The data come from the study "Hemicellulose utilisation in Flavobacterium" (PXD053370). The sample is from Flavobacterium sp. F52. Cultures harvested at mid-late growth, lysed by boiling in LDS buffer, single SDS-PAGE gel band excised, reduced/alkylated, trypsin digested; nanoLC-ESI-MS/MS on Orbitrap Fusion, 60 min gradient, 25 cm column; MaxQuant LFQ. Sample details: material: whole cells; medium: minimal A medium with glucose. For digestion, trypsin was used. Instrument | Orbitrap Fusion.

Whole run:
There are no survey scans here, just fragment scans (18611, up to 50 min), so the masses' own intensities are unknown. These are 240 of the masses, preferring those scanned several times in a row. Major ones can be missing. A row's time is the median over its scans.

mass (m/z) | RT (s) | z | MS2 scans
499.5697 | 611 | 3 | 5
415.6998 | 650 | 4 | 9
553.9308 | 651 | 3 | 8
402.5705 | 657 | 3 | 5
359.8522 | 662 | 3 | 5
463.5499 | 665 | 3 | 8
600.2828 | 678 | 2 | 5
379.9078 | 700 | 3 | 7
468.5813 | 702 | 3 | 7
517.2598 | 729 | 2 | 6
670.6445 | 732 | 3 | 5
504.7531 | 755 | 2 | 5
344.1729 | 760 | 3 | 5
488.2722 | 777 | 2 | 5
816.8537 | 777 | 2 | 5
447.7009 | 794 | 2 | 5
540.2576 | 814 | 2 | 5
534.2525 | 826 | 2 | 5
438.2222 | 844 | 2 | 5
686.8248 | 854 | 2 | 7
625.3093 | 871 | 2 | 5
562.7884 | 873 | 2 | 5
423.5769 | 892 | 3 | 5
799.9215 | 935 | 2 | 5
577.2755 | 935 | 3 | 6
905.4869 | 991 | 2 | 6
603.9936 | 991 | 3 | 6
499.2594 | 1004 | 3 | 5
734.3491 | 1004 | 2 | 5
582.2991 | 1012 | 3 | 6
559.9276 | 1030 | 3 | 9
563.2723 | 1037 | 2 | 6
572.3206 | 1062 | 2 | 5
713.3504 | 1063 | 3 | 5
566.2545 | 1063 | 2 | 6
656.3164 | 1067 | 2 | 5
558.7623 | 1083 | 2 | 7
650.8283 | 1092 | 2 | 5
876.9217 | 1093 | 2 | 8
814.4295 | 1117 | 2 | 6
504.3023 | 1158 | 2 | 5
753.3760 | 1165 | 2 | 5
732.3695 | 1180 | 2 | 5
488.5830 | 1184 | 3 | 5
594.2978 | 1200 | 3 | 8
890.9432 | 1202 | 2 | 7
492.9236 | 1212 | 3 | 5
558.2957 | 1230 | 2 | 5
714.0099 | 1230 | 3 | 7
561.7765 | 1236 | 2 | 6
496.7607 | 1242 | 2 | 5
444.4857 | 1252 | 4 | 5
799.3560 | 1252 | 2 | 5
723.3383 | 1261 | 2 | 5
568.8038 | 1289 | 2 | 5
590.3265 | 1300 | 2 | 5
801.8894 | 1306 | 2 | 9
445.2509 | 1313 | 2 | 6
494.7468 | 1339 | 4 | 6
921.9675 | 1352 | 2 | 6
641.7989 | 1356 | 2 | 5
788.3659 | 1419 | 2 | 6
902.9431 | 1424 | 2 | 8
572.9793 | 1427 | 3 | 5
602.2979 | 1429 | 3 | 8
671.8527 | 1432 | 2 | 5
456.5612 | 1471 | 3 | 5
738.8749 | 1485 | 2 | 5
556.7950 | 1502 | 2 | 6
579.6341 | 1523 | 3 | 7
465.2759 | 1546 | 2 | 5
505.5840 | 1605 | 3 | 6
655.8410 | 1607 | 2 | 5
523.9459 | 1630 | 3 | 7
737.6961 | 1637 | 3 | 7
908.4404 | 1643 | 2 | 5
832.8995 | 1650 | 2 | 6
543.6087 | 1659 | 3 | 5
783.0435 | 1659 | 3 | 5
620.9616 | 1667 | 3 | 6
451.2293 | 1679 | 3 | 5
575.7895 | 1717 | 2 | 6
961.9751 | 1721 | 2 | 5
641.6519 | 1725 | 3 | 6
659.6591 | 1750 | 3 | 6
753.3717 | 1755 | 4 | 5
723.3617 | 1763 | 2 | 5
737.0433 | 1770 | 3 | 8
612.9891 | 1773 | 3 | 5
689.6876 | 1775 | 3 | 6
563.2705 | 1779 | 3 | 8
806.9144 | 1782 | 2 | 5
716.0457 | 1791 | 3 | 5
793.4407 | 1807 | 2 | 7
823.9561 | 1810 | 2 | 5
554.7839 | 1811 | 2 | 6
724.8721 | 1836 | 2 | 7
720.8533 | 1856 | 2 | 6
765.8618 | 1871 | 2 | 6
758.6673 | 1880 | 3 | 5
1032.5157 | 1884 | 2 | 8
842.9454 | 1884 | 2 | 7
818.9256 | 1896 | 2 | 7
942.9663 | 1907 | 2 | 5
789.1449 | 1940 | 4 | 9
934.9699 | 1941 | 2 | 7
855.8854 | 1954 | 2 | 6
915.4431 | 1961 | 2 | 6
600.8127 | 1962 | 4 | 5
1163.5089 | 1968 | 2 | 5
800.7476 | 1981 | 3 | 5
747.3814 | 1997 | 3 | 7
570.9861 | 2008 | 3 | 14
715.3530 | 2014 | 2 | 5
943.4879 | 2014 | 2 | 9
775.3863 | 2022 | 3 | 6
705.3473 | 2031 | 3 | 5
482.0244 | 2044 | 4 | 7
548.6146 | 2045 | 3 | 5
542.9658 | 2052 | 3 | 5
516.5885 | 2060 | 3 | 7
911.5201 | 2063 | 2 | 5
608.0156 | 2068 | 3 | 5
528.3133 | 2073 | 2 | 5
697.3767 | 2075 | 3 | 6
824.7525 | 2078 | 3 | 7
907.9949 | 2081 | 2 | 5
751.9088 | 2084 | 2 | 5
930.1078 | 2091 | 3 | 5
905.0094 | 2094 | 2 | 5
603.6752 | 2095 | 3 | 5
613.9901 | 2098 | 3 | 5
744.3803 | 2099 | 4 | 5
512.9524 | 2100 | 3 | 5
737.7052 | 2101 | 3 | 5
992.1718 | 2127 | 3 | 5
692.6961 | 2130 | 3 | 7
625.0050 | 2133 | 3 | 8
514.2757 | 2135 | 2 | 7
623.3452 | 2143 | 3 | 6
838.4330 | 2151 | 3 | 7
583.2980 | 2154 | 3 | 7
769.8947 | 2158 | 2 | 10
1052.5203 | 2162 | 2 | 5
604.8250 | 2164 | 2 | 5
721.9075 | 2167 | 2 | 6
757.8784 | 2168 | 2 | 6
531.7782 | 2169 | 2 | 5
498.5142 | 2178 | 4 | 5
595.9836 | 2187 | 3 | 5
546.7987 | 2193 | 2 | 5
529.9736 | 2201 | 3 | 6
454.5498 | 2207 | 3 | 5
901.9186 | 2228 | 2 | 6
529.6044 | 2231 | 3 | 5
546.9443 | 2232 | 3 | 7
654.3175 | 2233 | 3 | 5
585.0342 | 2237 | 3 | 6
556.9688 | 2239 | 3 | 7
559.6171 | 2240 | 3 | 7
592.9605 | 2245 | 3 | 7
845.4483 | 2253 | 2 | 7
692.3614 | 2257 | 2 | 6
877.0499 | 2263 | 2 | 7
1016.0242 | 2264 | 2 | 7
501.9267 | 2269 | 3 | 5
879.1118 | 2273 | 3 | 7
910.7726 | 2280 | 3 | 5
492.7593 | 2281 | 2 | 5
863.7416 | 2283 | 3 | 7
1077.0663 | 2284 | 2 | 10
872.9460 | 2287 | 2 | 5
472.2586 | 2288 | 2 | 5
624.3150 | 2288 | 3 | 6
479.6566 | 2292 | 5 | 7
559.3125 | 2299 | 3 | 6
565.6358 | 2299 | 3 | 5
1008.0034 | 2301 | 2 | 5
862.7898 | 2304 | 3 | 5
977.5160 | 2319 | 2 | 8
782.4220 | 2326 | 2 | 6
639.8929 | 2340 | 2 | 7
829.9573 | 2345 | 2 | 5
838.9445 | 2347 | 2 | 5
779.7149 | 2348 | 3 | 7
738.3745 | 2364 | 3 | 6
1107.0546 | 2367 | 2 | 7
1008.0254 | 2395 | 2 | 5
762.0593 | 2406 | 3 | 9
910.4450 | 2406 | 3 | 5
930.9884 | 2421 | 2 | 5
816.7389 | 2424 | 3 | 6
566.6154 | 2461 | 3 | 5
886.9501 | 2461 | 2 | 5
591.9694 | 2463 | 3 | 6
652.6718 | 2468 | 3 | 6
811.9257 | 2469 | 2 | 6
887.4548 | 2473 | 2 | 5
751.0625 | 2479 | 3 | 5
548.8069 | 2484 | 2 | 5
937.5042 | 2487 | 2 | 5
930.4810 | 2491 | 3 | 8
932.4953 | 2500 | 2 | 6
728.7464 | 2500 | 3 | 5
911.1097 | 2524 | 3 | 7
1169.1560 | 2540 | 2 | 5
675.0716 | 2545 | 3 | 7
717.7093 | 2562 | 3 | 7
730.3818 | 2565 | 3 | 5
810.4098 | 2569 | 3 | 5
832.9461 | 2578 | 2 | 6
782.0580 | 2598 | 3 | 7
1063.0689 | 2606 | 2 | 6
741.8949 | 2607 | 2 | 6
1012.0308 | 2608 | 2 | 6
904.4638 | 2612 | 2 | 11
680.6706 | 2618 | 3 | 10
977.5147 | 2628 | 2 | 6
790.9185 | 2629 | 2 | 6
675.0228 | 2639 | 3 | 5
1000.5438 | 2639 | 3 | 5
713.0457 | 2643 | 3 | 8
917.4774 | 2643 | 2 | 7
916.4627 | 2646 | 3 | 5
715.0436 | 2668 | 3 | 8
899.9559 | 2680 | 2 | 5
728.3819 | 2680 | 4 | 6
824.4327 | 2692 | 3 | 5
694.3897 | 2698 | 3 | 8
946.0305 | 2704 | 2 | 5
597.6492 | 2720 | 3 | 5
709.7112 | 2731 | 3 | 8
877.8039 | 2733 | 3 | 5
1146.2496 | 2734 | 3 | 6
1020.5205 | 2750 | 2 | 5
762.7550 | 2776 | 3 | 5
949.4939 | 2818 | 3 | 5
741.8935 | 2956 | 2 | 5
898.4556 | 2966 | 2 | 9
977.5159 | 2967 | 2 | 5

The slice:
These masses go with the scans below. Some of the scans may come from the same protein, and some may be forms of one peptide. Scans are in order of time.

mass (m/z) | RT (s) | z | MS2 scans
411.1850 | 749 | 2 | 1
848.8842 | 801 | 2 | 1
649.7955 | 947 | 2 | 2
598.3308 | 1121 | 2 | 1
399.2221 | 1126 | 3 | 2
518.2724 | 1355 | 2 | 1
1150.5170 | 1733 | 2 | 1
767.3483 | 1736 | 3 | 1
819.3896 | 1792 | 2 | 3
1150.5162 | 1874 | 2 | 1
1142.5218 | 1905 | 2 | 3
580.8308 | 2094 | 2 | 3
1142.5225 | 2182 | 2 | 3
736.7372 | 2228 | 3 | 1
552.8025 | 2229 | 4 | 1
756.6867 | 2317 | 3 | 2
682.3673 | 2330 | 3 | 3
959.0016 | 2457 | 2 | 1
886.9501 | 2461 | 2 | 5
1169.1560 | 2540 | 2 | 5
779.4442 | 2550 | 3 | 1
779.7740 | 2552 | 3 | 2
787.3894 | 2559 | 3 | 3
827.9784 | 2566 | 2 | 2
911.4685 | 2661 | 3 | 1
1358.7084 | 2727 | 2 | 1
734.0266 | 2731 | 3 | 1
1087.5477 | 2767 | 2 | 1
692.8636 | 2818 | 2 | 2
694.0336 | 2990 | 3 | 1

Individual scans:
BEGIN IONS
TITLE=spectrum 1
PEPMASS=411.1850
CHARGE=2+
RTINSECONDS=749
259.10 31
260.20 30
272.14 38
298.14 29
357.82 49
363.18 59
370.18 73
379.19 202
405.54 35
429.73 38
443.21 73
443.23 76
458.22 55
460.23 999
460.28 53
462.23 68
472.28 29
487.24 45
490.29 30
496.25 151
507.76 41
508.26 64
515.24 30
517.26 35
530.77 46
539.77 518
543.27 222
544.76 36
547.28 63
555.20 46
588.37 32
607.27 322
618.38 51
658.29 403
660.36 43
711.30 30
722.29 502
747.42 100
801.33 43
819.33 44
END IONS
Peak identities: 363.18 = y3+ +GMR, 460.23 = y4+ +P, 607.27 = y5+ +M[+15.9949], 722.29 = y6+ +D, 443.21 = y4-NH3+, 543.27 = y5-CH4SO+, 658.29 = y6-CH4SO+, 298.14 = b3-CH4SO+, 379.19 = prec-CH4SO++
Best match: VDM[+15.9949]PGMR - 99%

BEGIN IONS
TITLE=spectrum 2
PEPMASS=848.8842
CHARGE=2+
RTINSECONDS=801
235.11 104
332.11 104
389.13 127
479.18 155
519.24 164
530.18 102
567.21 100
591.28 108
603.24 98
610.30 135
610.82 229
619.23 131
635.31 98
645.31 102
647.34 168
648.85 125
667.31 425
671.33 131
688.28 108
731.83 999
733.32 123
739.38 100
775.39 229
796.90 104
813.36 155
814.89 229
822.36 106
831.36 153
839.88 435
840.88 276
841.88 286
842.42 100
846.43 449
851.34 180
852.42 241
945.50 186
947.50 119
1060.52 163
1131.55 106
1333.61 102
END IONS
Peak identities: 519.24 = y4+, 647.34 = y5+ +K, 775.39 = y6+ +Q, 846.43 = y7+ +A, 945.50 = y8+ +V, 1060.52 = y9+ +D, 1131.55 = y10+ +A, 1333.61 = y12+ +DS, 667.31 = y12++, 731.83 = y13++ +E, 813.36 = y14++ +Y, 235.11 = b2+ +AY, 479.18 = b4+ +ED, 851.34 = b8+, 619.23 = b6-H2O+, 839.88 = prec-H2O++, 332.11 = internal EDS
Best match: AYEDSADVAQKEENK - 99%

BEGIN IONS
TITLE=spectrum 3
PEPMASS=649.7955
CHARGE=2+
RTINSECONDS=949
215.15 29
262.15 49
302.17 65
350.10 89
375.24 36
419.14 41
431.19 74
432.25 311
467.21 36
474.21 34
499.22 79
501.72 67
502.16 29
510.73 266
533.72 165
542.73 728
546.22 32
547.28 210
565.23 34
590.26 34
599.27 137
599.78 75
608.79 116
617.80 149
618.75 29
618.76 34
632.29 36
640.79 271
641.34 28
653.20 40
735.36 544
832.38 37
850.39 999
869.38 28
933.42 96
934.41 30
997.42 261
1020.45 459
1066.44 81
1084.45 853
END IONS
Peak identities: 262.15 = y2+ +SR, 375.24 = y3+ +L, 432.25 = y4+ +G, 547.28 = y5+ +D, 735.36 = y7+ +ST, 850.39 = y8+ +D, 997.42 = y9+ +M[+15.9949], 499.22 = y9++, 1084.45 = y10+ +S, 542.73 = y10++, 599.27 = y11++ +I, 302.17 = b3+ +TIS, 832.38 = y8-H2O+, 933.42 = y9-CH4SO+, 467.21 = y9-CH4SO++, 1020.45 = y10-CH4SO+, 1066.44 = y10-H2O+, 510.73 = y10-CH4SO++, 533.72 = y10-H2O++, 590.26 = y11-H2O++, 431.19 = b4-H2O+, 546.22 = b5-H2O+, 617.80 = prec-CH4SO++, 640.79 = prec-H2O++, 350.10 = internal SM[+15.9949]D
Best match: TISM[+15.9949]DSTDGLSR - 99%

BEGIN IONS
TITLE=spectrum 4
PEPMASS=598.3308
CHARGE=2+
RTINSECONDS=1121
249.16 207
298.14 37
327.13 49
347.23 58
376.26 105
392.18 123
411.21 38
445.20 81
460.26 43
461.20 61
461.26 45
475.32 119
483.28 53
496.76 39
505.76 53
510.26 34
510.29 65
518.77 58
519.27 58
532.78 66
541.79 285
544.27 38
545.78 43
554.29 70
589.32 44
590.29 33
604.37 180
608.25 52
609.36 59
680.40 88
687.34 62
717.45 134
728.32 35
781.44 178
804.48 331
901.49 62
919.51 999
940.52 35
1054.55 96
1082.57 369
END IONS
Peak identities: 376.26 = y3+ +TKK, 475.32 = y4+ +V, 604.37 = y5+ +E, 717.45 = y6+ +L, 804.48 = y7+ +S, 919.51 = y8+ +D, 460.26 = y8++, 1082.57 = y9+ +Y, 541.79 = y9++, 392.18 = b3+ +IYD, 901.49 = y8-H2O+, 532.78 = y9-H2O++, 461.20 = b4-H2O+, 249.16 = a2+, 589.32 = prec-H2O++
Best match: IYDSLEVTKK - 99%

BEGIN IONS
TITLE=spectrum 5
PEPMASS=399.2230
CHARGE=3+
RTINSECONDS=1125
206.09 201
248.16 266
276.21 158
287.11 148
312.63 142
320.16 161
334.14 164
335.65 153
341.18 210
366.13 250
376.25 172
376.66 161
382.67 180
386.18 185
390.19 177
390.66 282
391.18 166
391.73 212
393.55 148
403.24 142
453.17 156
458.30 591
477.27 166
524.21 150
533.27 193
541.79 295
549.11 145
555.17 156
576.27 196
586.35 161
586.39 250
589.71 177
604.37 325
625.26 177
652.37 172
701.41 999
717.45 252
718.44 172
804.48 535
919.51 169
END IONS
Same neutral mass as scan 4, at another charge and at about the same time. Recurring here: that scan's y3+, y5+, y6+, y7+, y8+ and y9++.
Peak identities: 376.25 = y3+ +TKK, 604.37 = y5+ +EV, 717.45 = y6+ +L, 804.48 = y7+ +S, 919.51 = y8+ +D, 541.79 = y9++ +Y, 458.30 = y4-NH3+, 586.35 = y5-H2O+, 533.27 = y9-NH3++, 393.55 = prec-NH3+++, 366.13 = internal YDS
Best match: IYDSLEVTKK - 99%

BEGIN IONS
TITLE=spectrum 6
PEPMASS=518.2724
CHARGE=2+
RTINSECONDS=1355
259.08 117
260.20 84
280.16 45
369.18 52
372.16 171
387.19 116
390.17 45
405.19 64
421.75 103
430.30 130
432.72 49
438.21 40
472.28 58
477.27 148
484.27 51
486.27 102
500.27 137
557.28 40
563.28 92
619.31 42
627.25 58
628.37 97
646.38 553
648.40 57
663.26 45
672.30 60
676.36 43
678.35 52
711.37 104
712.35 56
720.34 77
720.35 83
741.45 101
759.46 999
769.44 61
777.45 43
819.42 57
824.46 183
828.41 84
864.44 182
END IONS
Peak identities: 260.20 = y2+ +IK, 430.30 = y4+ +GI, 646.38 = y6+ +ES, 759.46 = y7+ +L, 390.17 = b3+ +EM[+15.9949]L, 663.26 = b6+ +ESG, 628.37 = y6-H2O+, 741.45 = y7-H2O+, 259.08 = b2-H2O+, 372.16 = b3-H2O+, 712.35 = b7-CH4SO+, 486.27 = prec-CH4SO++, 387.19 = internal LESG
Best match: EM[+15.9949]LESGIIK - 99%

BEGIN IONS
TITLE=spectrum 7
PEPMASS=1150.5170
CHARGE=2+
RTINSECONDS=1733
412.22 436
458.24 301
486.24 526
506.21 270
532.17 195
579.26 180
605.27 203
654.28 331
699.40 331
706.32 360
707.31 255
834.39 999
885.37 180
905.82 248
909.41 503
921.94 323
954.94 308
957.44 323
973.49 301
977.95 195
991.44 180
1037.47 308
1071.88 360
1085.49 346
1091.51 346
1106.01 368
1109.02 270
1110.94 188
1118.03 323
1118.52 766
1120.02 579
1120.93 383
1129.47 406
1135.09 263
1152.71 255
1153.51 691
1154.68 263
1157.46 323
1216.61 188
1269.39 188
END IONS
Peak identities: 579.26 = y4+, 707.31 = y6+ +GA, 957.44 = y17++, 486.24 = b5+, 706.32 = b7+ +GY, 834.39 = b8+ +Q, 1216.61 = b12+, 1118.52 = prec-CH4SO++, 412.22 = internal PSAVG
Best match: MPSAVGYQPTLATEM[+15.9949]GAM[+15.9949]QER - 90%

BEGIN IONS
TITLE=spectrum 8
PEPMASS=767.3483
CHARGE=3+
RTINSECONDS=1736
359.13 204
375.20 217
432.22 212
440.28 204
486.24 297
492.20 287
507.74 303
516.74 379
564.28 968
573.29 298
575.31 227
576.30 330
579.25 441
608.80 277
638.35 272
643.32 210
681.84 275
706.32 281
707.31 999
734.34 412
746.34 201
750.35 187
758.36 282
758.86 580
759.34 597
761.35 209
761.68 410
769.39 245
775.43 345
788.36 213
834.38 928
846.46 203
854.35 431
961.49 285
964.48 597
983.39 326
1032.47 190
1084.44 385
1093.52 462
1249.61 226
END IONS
The same neutral mass as scan 7, in a different charge state and at about the same time. Recurring here: scan 7's b5+, b7+, b8+, y4+ and y6+.
Peak identities: 432.22 = y3+ +QER, 579.25 = y4+ +M[+15.9949], 707.31 = y6+ +GA, 854.35 = y7+ +M[+15.9949], 983.39 = y8+ +E, 492.20 = y8++, 1084.44 = y9+ +T, 486.24 = b5+, 706.32 = b7+ +GY, 834.38 = b8+ +Q, 1032.47 = b10+ +PT, 761.35 = prec-H2O+++, 761.68 = prec-NH3+++
Best match: MPSAVGYQPTLATEM[+15.9949]GAM[+15.9949]QER - 99%

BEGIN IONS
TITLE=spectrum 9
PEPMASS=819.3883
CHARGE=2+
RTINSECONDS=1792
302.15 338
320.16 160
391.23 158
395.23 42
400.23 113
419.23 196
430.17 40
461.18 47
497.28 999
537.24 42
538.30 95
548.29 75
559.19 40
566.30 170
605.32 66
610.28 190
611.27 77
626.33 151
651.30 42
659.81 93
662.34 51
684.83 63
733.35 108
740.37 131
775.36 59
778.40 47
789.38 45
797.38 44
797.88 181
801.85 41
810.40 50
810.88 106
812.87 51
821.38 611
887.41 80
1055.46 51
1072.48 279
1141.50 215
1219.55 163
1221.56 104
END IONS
Peak identities: 400.23 = y4+, 497.28 = y5+ +P, 626.33 = y6+ +E, 740.37 = y7+ +N, 887.41 = y8+ +M[+15.9949], 1072.48 = y10+ +GQ, 1219.55 = y11+ +F, 610.28 = y11++, 659.81 = y12++ +V, 733.35 = y13++ +F, 320.16 = b3+ +ATF, 419.23 = b4+ +V, 566.30 = b5+ +F, 1141.50 = b10+, 1055.46 = y10-NH3+, 651.30 = y12-NH3++, 775.36 = y14-NH3++, 302.15 = b3-H2O+, 548.29 = b5-H2O+, 391.23 = a4+, 538.30 = a5+, 810.88 = prec-NH3++
Best match: ATFVFGQM[+15.9949]NEPPGAR - 99%

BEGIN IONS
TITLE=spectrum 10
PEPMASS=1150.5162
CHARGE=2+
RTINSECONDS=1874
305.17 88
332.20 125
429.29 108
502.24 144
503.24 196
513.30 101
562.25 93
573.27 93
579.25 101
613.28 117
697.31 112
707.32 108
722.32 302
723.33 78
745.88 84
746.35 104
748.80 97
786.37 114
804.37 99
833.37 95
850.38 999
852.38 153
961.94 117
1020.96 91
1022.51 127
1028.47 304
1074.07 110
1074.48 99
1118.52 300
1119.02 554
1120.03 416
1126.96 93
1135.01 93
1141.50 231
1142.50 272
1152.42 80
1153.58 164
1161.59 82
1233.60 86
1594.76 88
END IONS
Peak identities: 579.25 = y4+, 707.32 = y6+ +GA, 1028.47 = y19++, 502.24 = b5+, 722.32 = b7+ +GY, 850.38 = b8+ +Q, 1118.52 = prec-CH4SO++, 1141.50 = prec-H2O++, 1119.02 = prec-CH4SO++ isotope
Best match: M[+15.9949]PSAVGYQPTLATEMGAM[+15.9949]QER - 85%

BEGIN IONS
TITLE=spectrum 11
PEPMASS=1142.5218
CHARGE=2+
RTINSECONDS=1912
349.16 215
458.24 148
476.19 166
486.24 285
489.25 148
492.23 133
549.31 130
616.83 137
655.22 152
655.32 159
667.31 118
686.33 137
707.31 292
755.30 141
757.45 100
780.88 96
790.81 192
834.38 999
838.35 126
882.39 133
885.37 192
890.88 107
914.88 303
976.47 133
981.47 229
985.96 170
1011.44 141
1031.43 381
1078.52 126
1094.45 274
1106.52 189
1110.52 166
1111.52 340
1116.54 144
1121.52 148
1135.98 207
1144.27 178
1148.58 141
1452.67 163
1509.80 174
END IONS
Relative to scan 7, the neutral mass is about 15.99 Da lighter. The peaks in common include scan 7's b5+, b8+ and y6+.
Peak identities: 707.31 = y6+, 838.35 = y7+ +M, 486.24 = b5+, 834.38 = b8+ +GYQ
Best match: MPSAVGYQPTLATEMGAM[+15.9949]QER - 55%

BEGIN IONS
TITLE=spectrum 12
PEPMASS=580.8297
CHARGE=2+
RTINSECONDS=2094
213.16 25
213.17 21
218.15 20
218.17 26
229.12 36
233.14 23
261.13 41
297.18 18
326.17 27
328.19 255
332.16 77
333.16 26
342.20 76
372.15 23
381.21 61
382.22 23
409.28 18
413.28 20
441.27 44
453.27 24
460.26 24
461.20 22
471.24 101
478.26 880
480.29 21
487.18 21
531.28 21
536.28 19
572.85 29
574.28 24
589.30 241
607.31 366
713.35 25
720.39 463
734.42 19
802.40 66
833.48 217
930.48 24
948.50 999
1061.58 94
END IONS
Peak identities: 218.15 = y2+ +AK, 381.21 = y3+ +Y, 478.26 = y4+ +P, 607.31 = y5+ +E, 720.39 = y6+ +I, 833.48 = y7+ +L, 948.50 = y8+ +D, 1061.58 = y9+ +I, 213.16 = b2+ +VI, 328.19 = b3+ +D, 441.27 = b4+ +L, 589.30 = y5-H2O+, 930.48 = y8-H2O+, 413.28 = a4+, 332.16 = internal PYA, 342.20 = internal IDL, 453.27 = internal LIEP, 461.20 = internal EPYA, 471.24 = internal DLIE
Best match: VIDLIEPYAK - 99%

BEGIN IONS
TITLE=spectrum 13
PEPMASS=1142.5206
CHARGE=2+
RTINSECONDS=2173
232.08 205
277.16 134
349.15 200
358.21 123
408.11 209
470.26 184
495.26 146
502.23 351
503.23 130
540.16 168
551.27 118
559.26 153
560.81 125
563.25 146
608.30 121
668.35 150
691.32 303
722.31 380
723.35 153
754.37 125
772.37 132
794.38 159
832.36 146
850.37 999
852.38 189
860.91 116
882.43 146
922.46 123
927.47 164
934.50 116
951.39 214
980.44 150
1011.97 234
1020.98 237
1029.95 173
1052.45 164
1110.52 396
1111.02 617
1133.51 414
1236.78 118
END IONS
Compared with scan 10, the neutral mass is about 15.99 Da lighter. The peaks in common include scan 10's b5+, b7+ and b8+. Moved by the same mass: scan 10's y4+ to 563.25, y6+ to 691.32.
Peak identities: 563.25 = y4+, 691.32 = y6+ +GA, 951.39 = y8+ +EM, 1052.45 = y9+ +T, 502.23 = b5+, 559.26 = b6+ +G, 722.31 = b7+ +Y, 850.37 = b8+ +Q, 1011.97 = y19-NH3++, 495.26 = b6-CH4SO+, 832.36 = b8-H2O+, 1110.52 = prec-CH4SO++, 1133.51 = prec-H2O++, 349.15 = internal GYQ, 1111.02 = prec-CH4SO++ isotope
Best match: M[+15.9949]PSAVGYQPTLATEMGAMQER - 90%

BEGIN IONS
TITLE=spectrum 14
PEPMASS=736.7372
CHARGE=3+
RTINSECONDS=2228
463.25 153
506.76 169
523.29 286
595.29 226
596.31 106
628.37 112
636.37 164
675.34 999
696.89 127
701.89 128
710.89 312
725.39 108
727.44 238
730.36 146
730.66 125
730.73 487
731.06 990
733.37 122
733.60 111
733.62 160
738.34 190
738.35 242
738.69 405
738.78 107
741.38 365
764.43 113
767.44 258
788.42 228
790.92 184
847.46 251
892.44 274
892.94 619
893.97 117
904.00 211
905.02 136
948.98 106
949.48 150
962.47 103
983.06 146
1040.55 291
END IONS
Peak identities: 675.34 = y6+, 788.42 = y7+ +I, 463.25 = y8++ +H, 506.76 = y9++ +S, 741.38 = y13++, 790.92 = y14++ +V, 847.46 = y15++ +L, 904.00 = y16++ +I, 983.06 = y18++ +GT, 1040.55 = y19++ +D, 628.37 = b6+, 727.44 = b7+ +V, 710.89 = b13++, 767.44 = b14++ +I, 701.89 = b13-H2O++, 730.73 = prec-H2O+++, 731.06 = prec-NH3+++
Best match: KDGTILVLEVQSHIGENTVR - 50%; KDGTLLVLEVQSHIGENTVR - 50%
The sequence fits with Ile and with Leu.

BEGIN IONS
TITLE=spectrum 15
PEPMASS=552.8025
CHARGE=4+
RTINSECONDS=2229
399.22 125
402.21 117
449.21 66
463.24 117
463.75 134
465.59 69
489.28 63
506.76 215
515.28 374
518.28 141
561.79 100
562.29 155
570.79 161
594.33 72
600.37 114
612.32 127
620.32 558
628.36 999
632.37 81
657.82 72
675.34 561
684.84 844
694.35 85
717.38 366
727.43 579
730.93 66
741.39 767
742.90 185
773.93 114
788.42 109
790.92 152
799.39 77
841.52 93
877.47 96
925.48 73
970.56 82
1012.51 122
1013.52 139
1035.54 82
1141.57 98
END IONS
Peak identities: 489.28 = y4+, 675.34 = y6+ +GE, 788.42 = y7+ +I, 925.48 = y8+ +H, 463.24 = y8++, 1012.51 = y9+ +S, 506.76 = y9++, 570.79 = y10++ +Q, 620.32 = y11++ +V, 684.84 = y12++ +E, 741.39 = y13++ +L, 790.92 = y14++ +V, 515.28 = b5+, 628.36 = b6+ +L, 727.43 = b7+ +V, 561.79 = y10-H2O++, 600.37 = a6+, 463.75 = y8++ isotope, 1013.52 = y9+ isotope
Best match: KDGTILVLEVQSHIGENTVR - 50%; KDGTLLVLEVQSHIGENTVR - 50%
The sequence fits with Ile and with Leu.

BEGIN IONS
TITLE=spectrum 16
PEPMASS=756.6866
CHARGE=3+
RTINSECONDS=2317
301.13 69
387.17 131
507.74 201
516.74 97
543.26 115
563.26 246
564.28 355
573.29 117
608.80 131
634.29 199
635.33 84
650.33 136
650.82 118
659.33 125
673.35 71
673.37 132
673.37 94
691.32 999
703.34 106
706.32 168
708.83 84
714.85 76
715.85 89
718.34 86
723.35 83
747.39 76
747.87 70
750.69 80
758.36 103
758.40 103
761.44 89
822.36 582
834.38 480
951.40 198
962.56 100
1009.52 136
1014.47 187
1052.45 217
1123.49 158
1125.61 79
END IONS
Compared with scan 13, the neutral mass is about 15.99 Da lighter. Recurring here: that scan's y4+, y6+, y8+ and y9+. Moved by the same mass: that scan's b6+ to 543.26, b7+ to 706.32, b8+ to 834.38.
Peak identities: 563.26 = y4+, 634.29 = y5+ +A, 691.32 = y6+ +G, 822.36 = y7+ +M, 951.40 = y8+ +E, 1052.45 = y9+ +T, 1123.49 = y10+ +A, 387.17 = b4+, 543.26 = b6+ +VG, 706.32 = b7+ +Y, 834.38 = b8+ +Q, 708.83 = y13-H2O++, 1014.47 = b10-H2O+, 750.69 = prec-H2O+++
Best match: MPSAVGYQPTLATEMGAMQER - 98%

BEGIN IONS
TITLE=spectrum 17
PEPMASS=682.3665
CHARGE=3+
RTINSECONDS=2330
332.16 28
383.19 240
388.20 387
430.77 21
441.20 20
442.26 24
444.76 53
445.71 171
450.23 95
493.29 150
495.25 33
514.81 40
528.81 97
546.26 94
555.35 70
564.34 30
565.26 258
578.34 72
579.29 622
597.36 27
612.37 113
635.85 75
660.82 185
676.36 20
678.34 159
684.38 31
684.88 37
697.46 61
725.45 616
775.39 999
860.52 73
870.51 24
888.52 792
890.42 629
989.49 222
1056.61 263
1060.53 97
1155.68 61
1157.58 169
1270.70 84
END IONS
Peak identities: 450.23 = y4+, 565.26 = y5+ +D, 678.34 = y6+ +L, 775.39 = y7+ +P, 388.20 = y7++, 890.42 = y8+ +D, 445.71 = y8++, 989.49 = y9+ +V, 495.25 = y9++, 1060.53 = y10+ +A, 1157.58 = y11+ +P, 579.29 = y11++, 660.82 = y12++ +Y, 442.26 = b4+, 555.35 = b5+ +L, 612.37 = b6+ +G, 725.45 = b7+ +I, 888.52 = b8+ +Y, 444.76 = b8++, 493.29 = b9++ +P, 1056.61 = b10+ +A, 528.81 = b10++, 1155.68 = b11+ +V, 578.34 = b11++, 1270.70 = b12+ +D, 635.85 = b12++, 684.38 = b13++ +P, 870.51 = b8-H2O+, 697.46 = a7+, 860.52 = a8+, 676.36 = prec-H2O+++, 332.16 = internal YPA, 383.19 = internal PAVD, 441.20 = internal DPLD, 684.88 = b13++ isotope
Best match: KIAELGIYPAVDPLDSTSR - 99%

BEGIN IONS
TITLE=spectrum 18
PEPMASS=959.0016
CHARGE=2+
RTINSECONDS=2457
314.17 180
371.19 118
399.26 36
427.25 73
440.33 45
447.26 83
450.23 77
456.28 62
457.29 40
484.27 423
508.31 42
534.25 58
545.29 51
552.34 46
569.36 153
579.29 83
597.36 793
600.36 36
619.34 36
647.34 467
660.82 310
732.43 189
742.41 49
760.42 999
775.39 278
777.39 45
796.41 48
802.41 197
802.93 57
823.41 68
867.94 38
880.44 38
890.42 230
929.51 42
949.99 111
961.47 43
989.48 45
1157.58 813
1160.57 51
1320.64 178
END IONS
Compared with scan 17, this peptide measures about 128.09 Da lighter. The peaks in common include that scan's y4+, y7+, y8+, y9+, y11+, y11++ and y12++. Shifted by that mass: scan 17's b4+ to 314.17 (b3+ here), b5+ to 427.25 (b4+ here), b6+ to 484.27 (b5+ here), b7+ to 597.36 (b6+ here), b8+ to 760.42 (b7+ here).
Peak identities: 450.23 = y4+, 775.39 = y7+ +PLD, 890.42 = y8+ +D, 989.48 = y9+ +V, 1157.58 = y11+ +PA, 579.29 = y11++, 1320.64 = y12+ +Y, 660.82 = y12++, 802.41 = y15++ +LGI, 314.17 = b3+ +IAE, 427.25 = b4+ +L, 484.27 = b5+ +G, 597.36 = b6+ +I, 760.42 = b7+ +Y, 742.41 = b7-H2O+, 399.26 = a4+, 456.28 = a5+, 569.36 = a6+, 732.43 = a7+, 949.99 = prec-H2O++, 371.19 = internal AELG, 447.26 = internal LGIY
Best match: IAELGIYPAVDPLDSTSR - 99%

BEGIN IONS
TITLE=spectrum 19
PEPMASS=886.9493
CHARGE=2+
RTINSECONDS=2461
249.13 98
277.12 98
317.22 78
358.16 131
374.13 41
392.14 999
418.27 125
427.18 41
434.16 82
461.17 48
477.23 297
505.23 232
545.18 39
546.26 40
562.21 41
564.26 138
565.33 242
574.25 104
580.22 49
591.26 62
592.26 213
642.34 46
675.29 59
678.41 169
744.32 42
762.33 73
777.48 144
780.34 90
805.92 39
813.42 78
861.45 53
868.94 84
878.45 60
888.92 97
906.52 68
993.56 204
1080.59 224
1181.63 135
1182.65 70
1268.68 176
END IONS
Peak identities: 317.22 = y3+ +GIK, 418.27 = y4+ +T, 565.33 = y5+ +F, 678.41 = y6+ +L, 777.48 = y7+ +V, 906.52 = y8+ +E, 993.56 = y9+ +S, 1080.59 = y10+ +S, 1181.63 = y11+ +T, 1268.68 = y12+ +S, 813.42 = y15++ +EDL, 277.12 = b2+ +FE, 392.14 = b3+ +D, 505.23 = b4+ +L, 592.26 = b5+ +S, 780.34 = b7+ +TS, 374.13 = b3-H2O+, 574.25 = b5-H2O+, 675.29 = b6-H2O+, 762.33 = b7-H2O+, 249.13 = a2+, 477.23 = a4+, 564.26 = a5+, 878.45 = prec-NH3++, 358.16 = internal EDL
Best match: FEDLSTSSEVLFTGIK - 99%

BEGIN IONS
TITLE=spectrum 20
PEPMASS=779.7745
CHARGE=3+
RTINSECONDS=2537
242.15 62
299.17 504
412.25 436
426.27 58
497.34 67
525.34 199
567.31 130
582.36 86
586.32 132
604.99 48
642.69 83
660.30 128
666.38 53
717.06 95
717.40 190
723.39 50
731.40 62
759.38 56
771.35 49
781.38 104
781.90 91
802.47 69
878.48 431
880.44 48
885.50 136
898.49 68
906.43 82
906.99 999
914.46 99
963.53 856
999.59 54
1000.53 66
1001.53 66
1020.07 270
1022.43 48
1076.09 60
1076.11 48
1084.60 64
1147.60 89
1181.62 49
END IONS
Peak identities: 885.50 = y8+, 1000.53 = y9+ +N[+0.9840], 1147.60 = y10+ +F, 878.48 = y16++, 906.99 = y17++ +G, 963.53 = y18++ +I, 1020.07 = y19++ +I, 299.17 = b3+ +VAQ, 412.25 = b4+ +I, 525.34 = b5+ +I, 582.36 = b6+ +G, 497.34 = a5+, 426.27 = internal AQII, 1001.53 = y9+ isotope
Best match: VAQIIGPVVDVVFN[+0.9840]GKDVELPK - 90%

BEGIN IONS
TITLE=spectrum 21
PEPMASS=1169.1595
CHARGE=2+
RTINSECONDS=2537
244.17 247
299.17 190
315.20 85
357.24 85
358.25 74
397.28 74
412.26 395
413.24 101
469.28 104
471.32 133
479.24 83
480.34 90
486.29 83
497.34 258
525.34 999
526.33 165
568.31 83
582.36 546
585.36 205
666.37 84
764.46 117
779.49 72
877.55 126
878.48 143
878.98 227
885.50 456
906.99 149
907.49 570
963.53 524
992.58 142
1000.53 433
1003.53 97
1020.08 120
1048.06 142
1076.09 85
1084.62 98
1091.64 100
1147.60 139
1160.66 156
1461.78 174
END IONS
Same neutral mass as scan 20, in a different charge state and at about the same time. The peaks in common include scan 20's b6+, y8+, y9+, y10+, y16++, y17++, y18++ and y19++.
Peak identities: 244.17 = y2+ +PK, 357.24 = y3+ +L, 486.29 = y4+ +E, 585.36 = y5+ +V, 885.50 = y8+ +GKD, 1000.53 = y9+ +N[+0.9840], 1147.60 = y10+ +F, 878.48 = y16++, 906.99 = y17++ +G, 963.53 = y18++ +I, 1020.08 = y19++ +I, 299.17 = b3+ +VAQ, 412.26 = b4+ +I, 525.34 = b5+ +I, 582.36 = b6+ +G, 877.55 = b9+ +PVV, 992.58 = b10+ +D, 1091.64 = b11+ +V, 497.34 = a5+, 1160.66 = prec-NH3++, 413.24 = internal VVDV, 878.98 = y16++ isotope
Best match: VAQIIGPVVDVVFN[+0.9840]GKDVELPK - 99%

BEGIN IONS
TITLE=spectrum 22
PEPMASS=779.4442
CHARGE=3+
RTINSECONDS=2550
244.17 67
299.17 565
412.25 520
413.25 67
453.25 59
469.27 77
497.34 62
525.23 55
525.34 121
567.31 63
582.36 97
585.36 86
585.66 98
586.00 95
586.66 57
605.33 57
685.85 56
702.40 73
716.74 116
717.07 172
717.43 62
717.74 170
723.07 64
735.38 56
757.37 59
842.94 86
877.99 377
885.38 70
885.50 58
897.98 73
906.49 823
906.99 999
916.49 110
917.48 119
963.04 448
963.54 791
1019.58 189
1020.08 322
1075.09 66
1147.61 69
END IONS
Against scan 20, this peptide measures about 0.99 Da lighter. Recurring here: scan 20's b3+, b4+, b5+, b6+ and y8+. Moved by the same mass, divided by the ion's charge: that scan's y16++ to 877.99, y17++ to 906.49, y18++ to 963.04, y19++ to 1019.58.
Peak identities: 244.17 = y2+ +PK, 585.36 = y5+ +VEL, 885.50 = y8+ +GKD, 877.99 = y16++, 906.49 = y17++ +G, 963.04 = y18++ +I, 1019.58 = y19++ +I, 299.17 = b3+ +VAQ, 412.25 = b4+ +I, 525.34 = b5+ +I, 582.36 = b6+ +G, 897.98 = y17-NH3++, 1075.09 = y20-NH3++, 497.34 = a5+, 906.99 = y17++ isotope, 963.54 = y18++ isotope
Best match: VAQIIGPVVDVVFNGKDVELPK - 90%

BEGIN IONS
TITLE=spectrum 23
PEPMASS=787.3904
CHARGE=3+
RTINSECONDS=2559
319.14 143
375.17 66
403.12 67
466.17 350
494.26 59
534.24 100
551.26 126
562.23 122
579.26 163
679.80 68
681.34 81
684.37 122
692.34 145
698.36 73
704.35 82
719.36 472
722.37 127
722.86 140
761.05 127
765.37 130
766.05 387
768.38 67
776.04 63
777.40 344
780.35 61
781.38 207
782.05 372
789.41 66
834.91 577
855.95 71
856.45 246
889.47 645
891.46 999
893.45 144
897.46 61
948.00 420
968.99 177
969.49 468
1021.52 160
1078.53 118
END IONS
Peak identities: 889.47 = y8+, 684.37 = y12++, 777.40 = y14++ +GE, 834.91 = y15++ +D, 891.46 = y16++ +I, 948.00 = y17++ +I, 1021.52 = y18++ +M[+15.9949], 681.34 = y18+++, 1078.53 = y19++ +N, 719.36 = y19+++, 768.38 = y20+++ +F, 319.14 = b3+ +GFN, 466.17 = b4+ +M[+15.9949], 579.26 = b5+ +I, 692.34 = b6+ +I, 679.80 = b12++, 562.23 = b5-NH3+, 551.26 = a5+, 766.05 = prec-CH4SO+++, 781.38 = prec-H2O+++
Best match: GFNM[+15.9949]IIDGELDHLPEAAFNLK - 90%

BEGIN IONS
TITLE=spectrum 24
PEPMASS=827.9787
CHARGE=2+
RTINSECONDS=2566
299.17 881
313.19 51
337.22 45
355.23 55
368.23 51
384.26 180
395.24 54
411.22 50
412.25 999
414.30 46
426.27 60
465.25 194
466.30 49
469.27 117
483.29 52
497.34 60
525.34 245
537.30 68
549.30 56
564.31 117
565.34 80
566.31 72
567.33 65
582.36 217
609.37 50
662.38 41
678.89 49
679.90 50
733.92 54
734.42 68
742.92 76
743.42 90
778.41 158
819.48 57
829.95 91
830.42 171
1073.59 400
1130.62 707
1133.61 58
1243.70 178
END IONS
Compared with scan 22, this peptide measures about 681.37 Da lighter. Shared peaks include scan 22's b3+, b4+, b5+ and b6+. Shifted by that mass, divided by the ion's charge: that scan's y16++ to 537.30 (y10++ here), y19++ to 678.89 (y13++ here).
Peak identities: 465.25 = y4+, 564.31 = y5+ +V, 778.41 = y7+ +DV, 1073.59 = y10+ +PVV, 537.30 = y10++, 1130.62 = y11+ +G, 1243.70 = y12+ +I, 678.89 = y13++ +I, 742.92 = y14++ +Q, 299.17 = b3+ +VAQ, 412.25 = b4+ +I, 525.34 = b5+ +I, 582.36 = b6+ +G, 733.92 = y14-H2O++, 734.42 = y14-NH3++, 565.34 = b6-NH3+, 662.38 = b7-NH3+, 384.26 = a4+, 355.23 = internal QII, 411.22 = internal PVVD, 426.27 = internal AQII, 743.42 = y14++ isotope
Best match: VAQIIGPVVDVVFNGK - 99%

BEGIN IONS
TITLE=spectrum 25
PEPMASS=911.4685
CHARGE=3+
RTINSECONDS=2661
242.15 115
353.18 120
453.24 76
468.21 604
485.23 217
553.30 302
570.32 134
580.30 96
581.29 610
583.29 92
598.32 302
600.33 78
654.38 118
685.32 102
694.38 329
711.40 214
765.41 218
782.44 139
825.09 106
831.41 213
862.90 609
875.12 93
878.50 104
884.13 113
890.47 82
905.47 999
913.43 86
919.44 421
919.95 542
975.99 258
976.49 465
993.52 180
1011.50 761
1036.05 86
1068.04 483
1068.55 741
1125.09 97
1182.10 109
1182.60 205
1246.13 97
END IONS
Peak identities: 862.90 = y15++, 919.44 = y16++ +L, 975.99 = y17++ +I, 1011.50 = y18++ +A, 1068.04 = y19++ +I, 1182.10 = y21++ +DI, 1246.13 = y22++ +Q, 242.15 = b2+ +QL, 485.23 = b4+ +QD, 598.32 = b5+ +I, 711.40 = b6+ +I, 782.44 = b7+ +A, 1036.05 = y19-CH4SO++, 353.18 = b3-NH3+, 468.21 = b4-NH3+, 580.30 = b5-H2O+, 581.29 = b5-NH3+, 694.38 = b6-NH3+, 765.41 = b7-NH3+, 878.50 = b8-NH3+, 570.32 = a5+, 905.47 = prec-H2O+++, 919.95 = y16++ isotope, 976.49 = y17++ isotope, 1068.55 = y19++ isotope, 1182.60 = y21++ isotope
Best match: QLQDIIAILGM[+15.9949]EELSEEDKLSVSR - 90%

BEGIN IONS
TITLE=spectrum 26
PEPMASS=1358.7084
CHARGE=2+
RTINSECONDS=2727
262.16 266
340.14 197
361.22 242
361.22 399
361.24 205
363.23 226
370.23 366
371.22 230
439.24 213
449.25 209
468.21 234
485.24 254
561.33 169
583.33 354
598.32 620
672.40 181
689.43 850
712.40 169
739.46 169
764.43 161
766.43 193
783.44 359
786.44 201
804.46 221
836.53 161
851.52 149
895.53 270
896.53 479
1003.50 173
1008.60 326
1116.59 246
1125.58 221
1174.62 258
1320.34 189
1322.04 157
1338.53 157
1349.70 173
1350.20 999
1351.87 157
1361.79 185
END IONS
Relative to scan 25, this peptide measures about 15.98 Da lighter. The peaks in common include scan 25's b4+ and b5+. Moved by the same mass, divided by the ion's charge: that scan's y18++ to 1003.50.
Peak identities: 361.22 = y3+ +VSR, 561.33 = y5+ +LS, 689.43 = y6+ +K, 804.46 = y7+ +D, 1003.50 = y18++, 1116.59 = y20++ +II, 485.24 = b4+, 598.32 = b5+ +I, 895.53 = b8+ +IAI, 1008.60 = b9+ +L, 672.40 = y6-NH3+, 786.44 = y7-H2O+, 468.21 = b4-NH3+, 764.43 = b7-H2O+, 1349.70 = prec-H2O++, 1350.20 = prec-NH3++
Best match: QLQDIIAILGMEELSEEDKLSVSR - 90%

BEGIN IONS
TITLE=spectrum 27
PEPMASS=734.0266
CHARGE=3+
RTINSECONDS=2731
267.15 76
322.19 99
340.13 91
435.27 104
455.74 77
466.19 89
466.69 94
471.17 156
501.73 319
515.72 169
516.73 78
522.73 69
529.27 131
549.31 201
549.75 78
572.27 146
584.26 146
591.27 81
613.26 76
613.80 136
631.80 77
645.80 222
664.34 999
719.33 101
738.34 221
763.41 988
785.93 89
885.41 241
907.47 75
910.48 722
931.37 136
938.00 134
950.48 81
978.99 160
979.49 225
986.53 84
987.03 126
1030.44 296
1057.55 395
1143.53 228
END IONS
Peak identities: 322.19 = y2+ +FR, 435.27 = y3+ +I, 549.31 = y4+ +N, 664.34 = y5+ +D, 763.41 = y6+ +V, 910.48 = y7+ +F, 455.74 = y7++, 1057.55 = y8+ +F, 529.27 = y8++, 950.48 = y16++, 978.99 = y17++ +G, 931.37 = b10+, 466.19 = b10++, 1030.44 = b11+ +V, 515.72 = b11++, 1143.53 = b12+ +L, 572.27 = b12++, 645.80 = b13++ +F, 719.33 = b14++ +F, 466.69 = b10++ isotope, 979.49 = y17++ isotope
Best match: DGAGSDQGKDVLFFVDNIFR - 99%

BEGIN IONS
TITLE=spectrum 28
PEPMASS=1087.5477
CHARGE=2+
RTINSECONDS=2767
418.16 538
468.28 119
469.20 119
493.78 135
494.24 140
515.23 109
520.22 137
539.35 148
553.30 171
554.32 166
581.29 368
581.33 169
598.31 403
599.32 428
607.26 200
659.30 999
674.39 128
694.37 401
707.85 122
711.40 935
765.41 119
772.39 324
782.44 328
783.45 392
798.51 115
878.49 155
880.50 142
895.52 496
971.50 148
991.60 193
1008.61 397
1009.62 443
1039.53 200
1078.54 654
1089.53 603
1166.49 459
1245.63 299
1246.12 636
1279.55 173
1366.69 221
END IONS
Compared with scan 26, the neutral mass is about 542.32 Da lighter. Shared peaks include scan 26's b5+, b8+ and b9+.
Peak identities: 520.22 = y4+, 607.26 = y5+ +S, 1166.49 = y10+, 1279.55 = y11+ +L, 598.31 = b5+, 711.40 = b6+ +I, 782.44 = b7+ +A, 895.52 = b8+ +I, 1008.61 = b9+ +L, 581.29 = b5-NH3+, 694.37 = b6-NH3+, 765.41 = b7-NH3+, 878.49 = b8-NH3+, 991.60 = b9-NH3+, 1078.54 = prec-H2O++
Best match: QLQDIIAILGMEELSEEDK - 90%

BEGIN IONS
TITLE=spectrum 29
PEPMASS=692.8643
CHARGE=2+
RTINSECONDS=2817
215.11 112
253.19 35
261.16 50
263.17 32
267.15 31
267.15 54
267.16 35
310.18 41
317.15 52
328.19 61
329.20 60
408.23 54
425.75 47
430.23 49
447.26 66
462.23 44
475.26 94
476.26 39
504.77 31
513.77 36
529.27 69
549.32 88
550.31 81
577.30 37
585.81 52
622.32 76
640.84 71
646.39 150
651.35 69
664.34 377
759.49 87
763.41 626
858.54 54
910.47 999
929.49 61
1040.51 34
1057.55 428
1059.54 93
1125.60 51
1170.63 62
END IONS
Compared with scan 27, the neutral mass is about 815.34 Da lighter. The peaks in common include that scan's y4+, y5+, y6+, y7+, y8+ and y8++. Moved by the same mass: that scan's b12+ to 328.19 (b3+ here).
Peak identities: 549.32 = y4+, 664.34 = y5+ +D, 763.41 = y6+ +V, 910.47 = y7+ +F, 1057.55 = y8+ +F, 529.27 = y8++, 1170.63 = y9+ +L, 585.81 = y9++, 215.11 = b2+ +DV, 328.19 = b3+ +L, 475.26 = b4+ +F, 622.32 = b5+ +F, 1040.51 = y8-NH3+, 577.30 = y9-NH3++, 310.18 = b3-H2O+, 447.26 = a4+, 261.16 = internal LF, 408.23 = internal LFF
Best match: DVLFFVDNIFR - 99%

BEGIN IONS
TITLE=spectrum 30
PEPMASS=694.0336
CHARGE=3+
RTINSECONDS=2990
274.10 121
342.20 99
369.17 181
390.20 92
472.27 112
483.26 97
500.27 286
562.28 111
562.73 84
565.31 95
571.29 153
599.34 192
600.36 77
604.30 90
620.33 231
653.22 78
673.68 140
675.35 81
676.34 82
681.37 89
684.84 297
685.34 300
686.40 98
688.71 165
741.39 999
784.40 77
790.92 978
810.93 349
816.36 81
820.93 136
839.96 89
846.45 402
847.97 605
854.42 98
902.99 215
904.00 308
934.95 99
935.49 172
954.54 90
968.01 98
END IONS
Peak identities: 675.35 = y6+, 620.33 = y11++, 684.84 = y12++ +E, 741.39 = y13++ +L, 790.92 = y14++ +V, 904.00 = y16++ +IL, 954.54 = y17++ +T, 274.10 = b3+ +DGT, 500.27 = b5+ +IL, 599.34 = b6+ +V, 562.28 = y10-NH3++, 676.34 = y12-NH3++, 369.17 = b4-H2O+, 472.27 = a5+, 342.20 = internal VLE, 685.34 = y12++ isotope
Best match: DGTILVLEVQSHIGENTVR - 45%; DGTLLVLEVQSHIGENTVR - 45%
The sequence fits with Ile and with Leu.

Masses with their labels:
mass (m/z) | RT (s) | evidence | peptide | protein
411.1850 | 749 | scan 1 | VDM[+15.9949]PGMR | atpD
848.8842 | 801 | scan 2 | AYEDSADVAQKEENK | ABC transporter related protein (A0A444W4E2)
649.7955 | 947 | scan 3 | TISM[+15.9949]DSTDGLSR | atpD
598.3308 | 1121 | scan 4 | IYDSLEVTKK | atpD
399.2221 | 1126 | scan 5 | IYDSLEVTKK | atpD
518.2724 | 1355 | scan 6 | EM[+15.9949]LESGIIK | atpD
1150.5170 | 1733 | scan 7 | MPSAVGYQPTLATEM[+15.9949]GAM[+15.9949]QER | atpD
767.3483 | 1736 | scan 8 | MPSAVGYQPTLATEM[+15.9949]GAM[+15.9949]QER | atpD
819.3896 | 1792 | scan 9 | ATFVFGQM[+15.9949]NEPPGAR | atpD
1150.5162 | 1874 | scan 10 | M[+15.9949]PSAVGYQPTLATEMGAM[+15.9949]QER | atpD
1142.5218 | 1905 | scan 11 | MPSAVGYQPTLATEMGAM[+15.9949]QER (uncertain) | atpD, if the peptide is right
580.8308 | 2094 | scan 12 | VIDLIEPYAK | atpD
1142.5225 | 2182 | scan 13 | M[+15.9949]PSAVGYQPTLATEMGAMQER | atpD
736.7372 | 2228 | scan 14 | KDGTILVLEVQSHIGENTVR (I or L uncertain) | atpD
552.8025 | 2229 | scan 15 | KDGTILVLEVQSHIGENTVR (I or L uncertain) | atpD
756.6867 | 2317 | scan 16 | MPSAVGYQPTLATEMGAMQER | atpD
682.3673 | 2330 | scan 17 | KIAELGIYPAVDPLDSTSR | atpD
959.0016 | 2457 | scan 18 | IAELGIYPAVDPLDSTSR | atpD
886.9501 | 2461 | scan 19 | FEDLSTSSEVLFTGIK | atpD
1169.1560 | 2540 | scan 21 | VAQIIGPVVDVVFN[+0.9840]GKDVELPK | atpD
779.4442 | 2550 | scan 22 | VAQIIGPVVDVVFNGKDVELPK | atpD
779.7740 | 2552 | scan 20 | VAQIIGPVVDVVFN[+0.9840]GKDVELPK | atpD
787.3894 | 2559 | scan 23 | GFNM[+15.9949]IIDGELDHLPEAAFNLK | atpD
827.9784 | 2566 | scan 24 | VAQIIGPVVDVVFNGK | atpD
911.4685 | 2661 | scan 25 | QLQDIIAILGM[+15.9949]EELSEEDKLSVSR | a variant or close relative of atpD
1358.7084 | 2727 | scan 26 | QLQDIIAILGMEELSEEDKLSVSR | a variant or close relative of atpD
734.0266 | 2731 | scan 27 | DGAGSDQGKDVLFFVDNIFR | atpD
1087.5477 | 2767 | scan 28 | QLQDIIAILGMEELSEEDK | atpD
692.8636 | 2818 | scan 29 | DVLFFVDNIFR | atpD
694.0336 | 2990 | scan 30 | DGTILVLEVQSHIGENTVR (I or L uncertain) | atpD

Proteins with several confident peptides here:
- Scans 1, 3, 4, 5, 6, 7, 8, 9, 10, 12, 13, 14, 15, 16, 17, 18, 19, 20, 21, 22, 23, 24, 25, 26, 27, 28, 29 and 30: 19 peptides of ATP synthase subunit beta (atpD, A0A1G5CDD4, Flavobacterium anhuiense) or of its close relatives. Scan 11 may belong here too.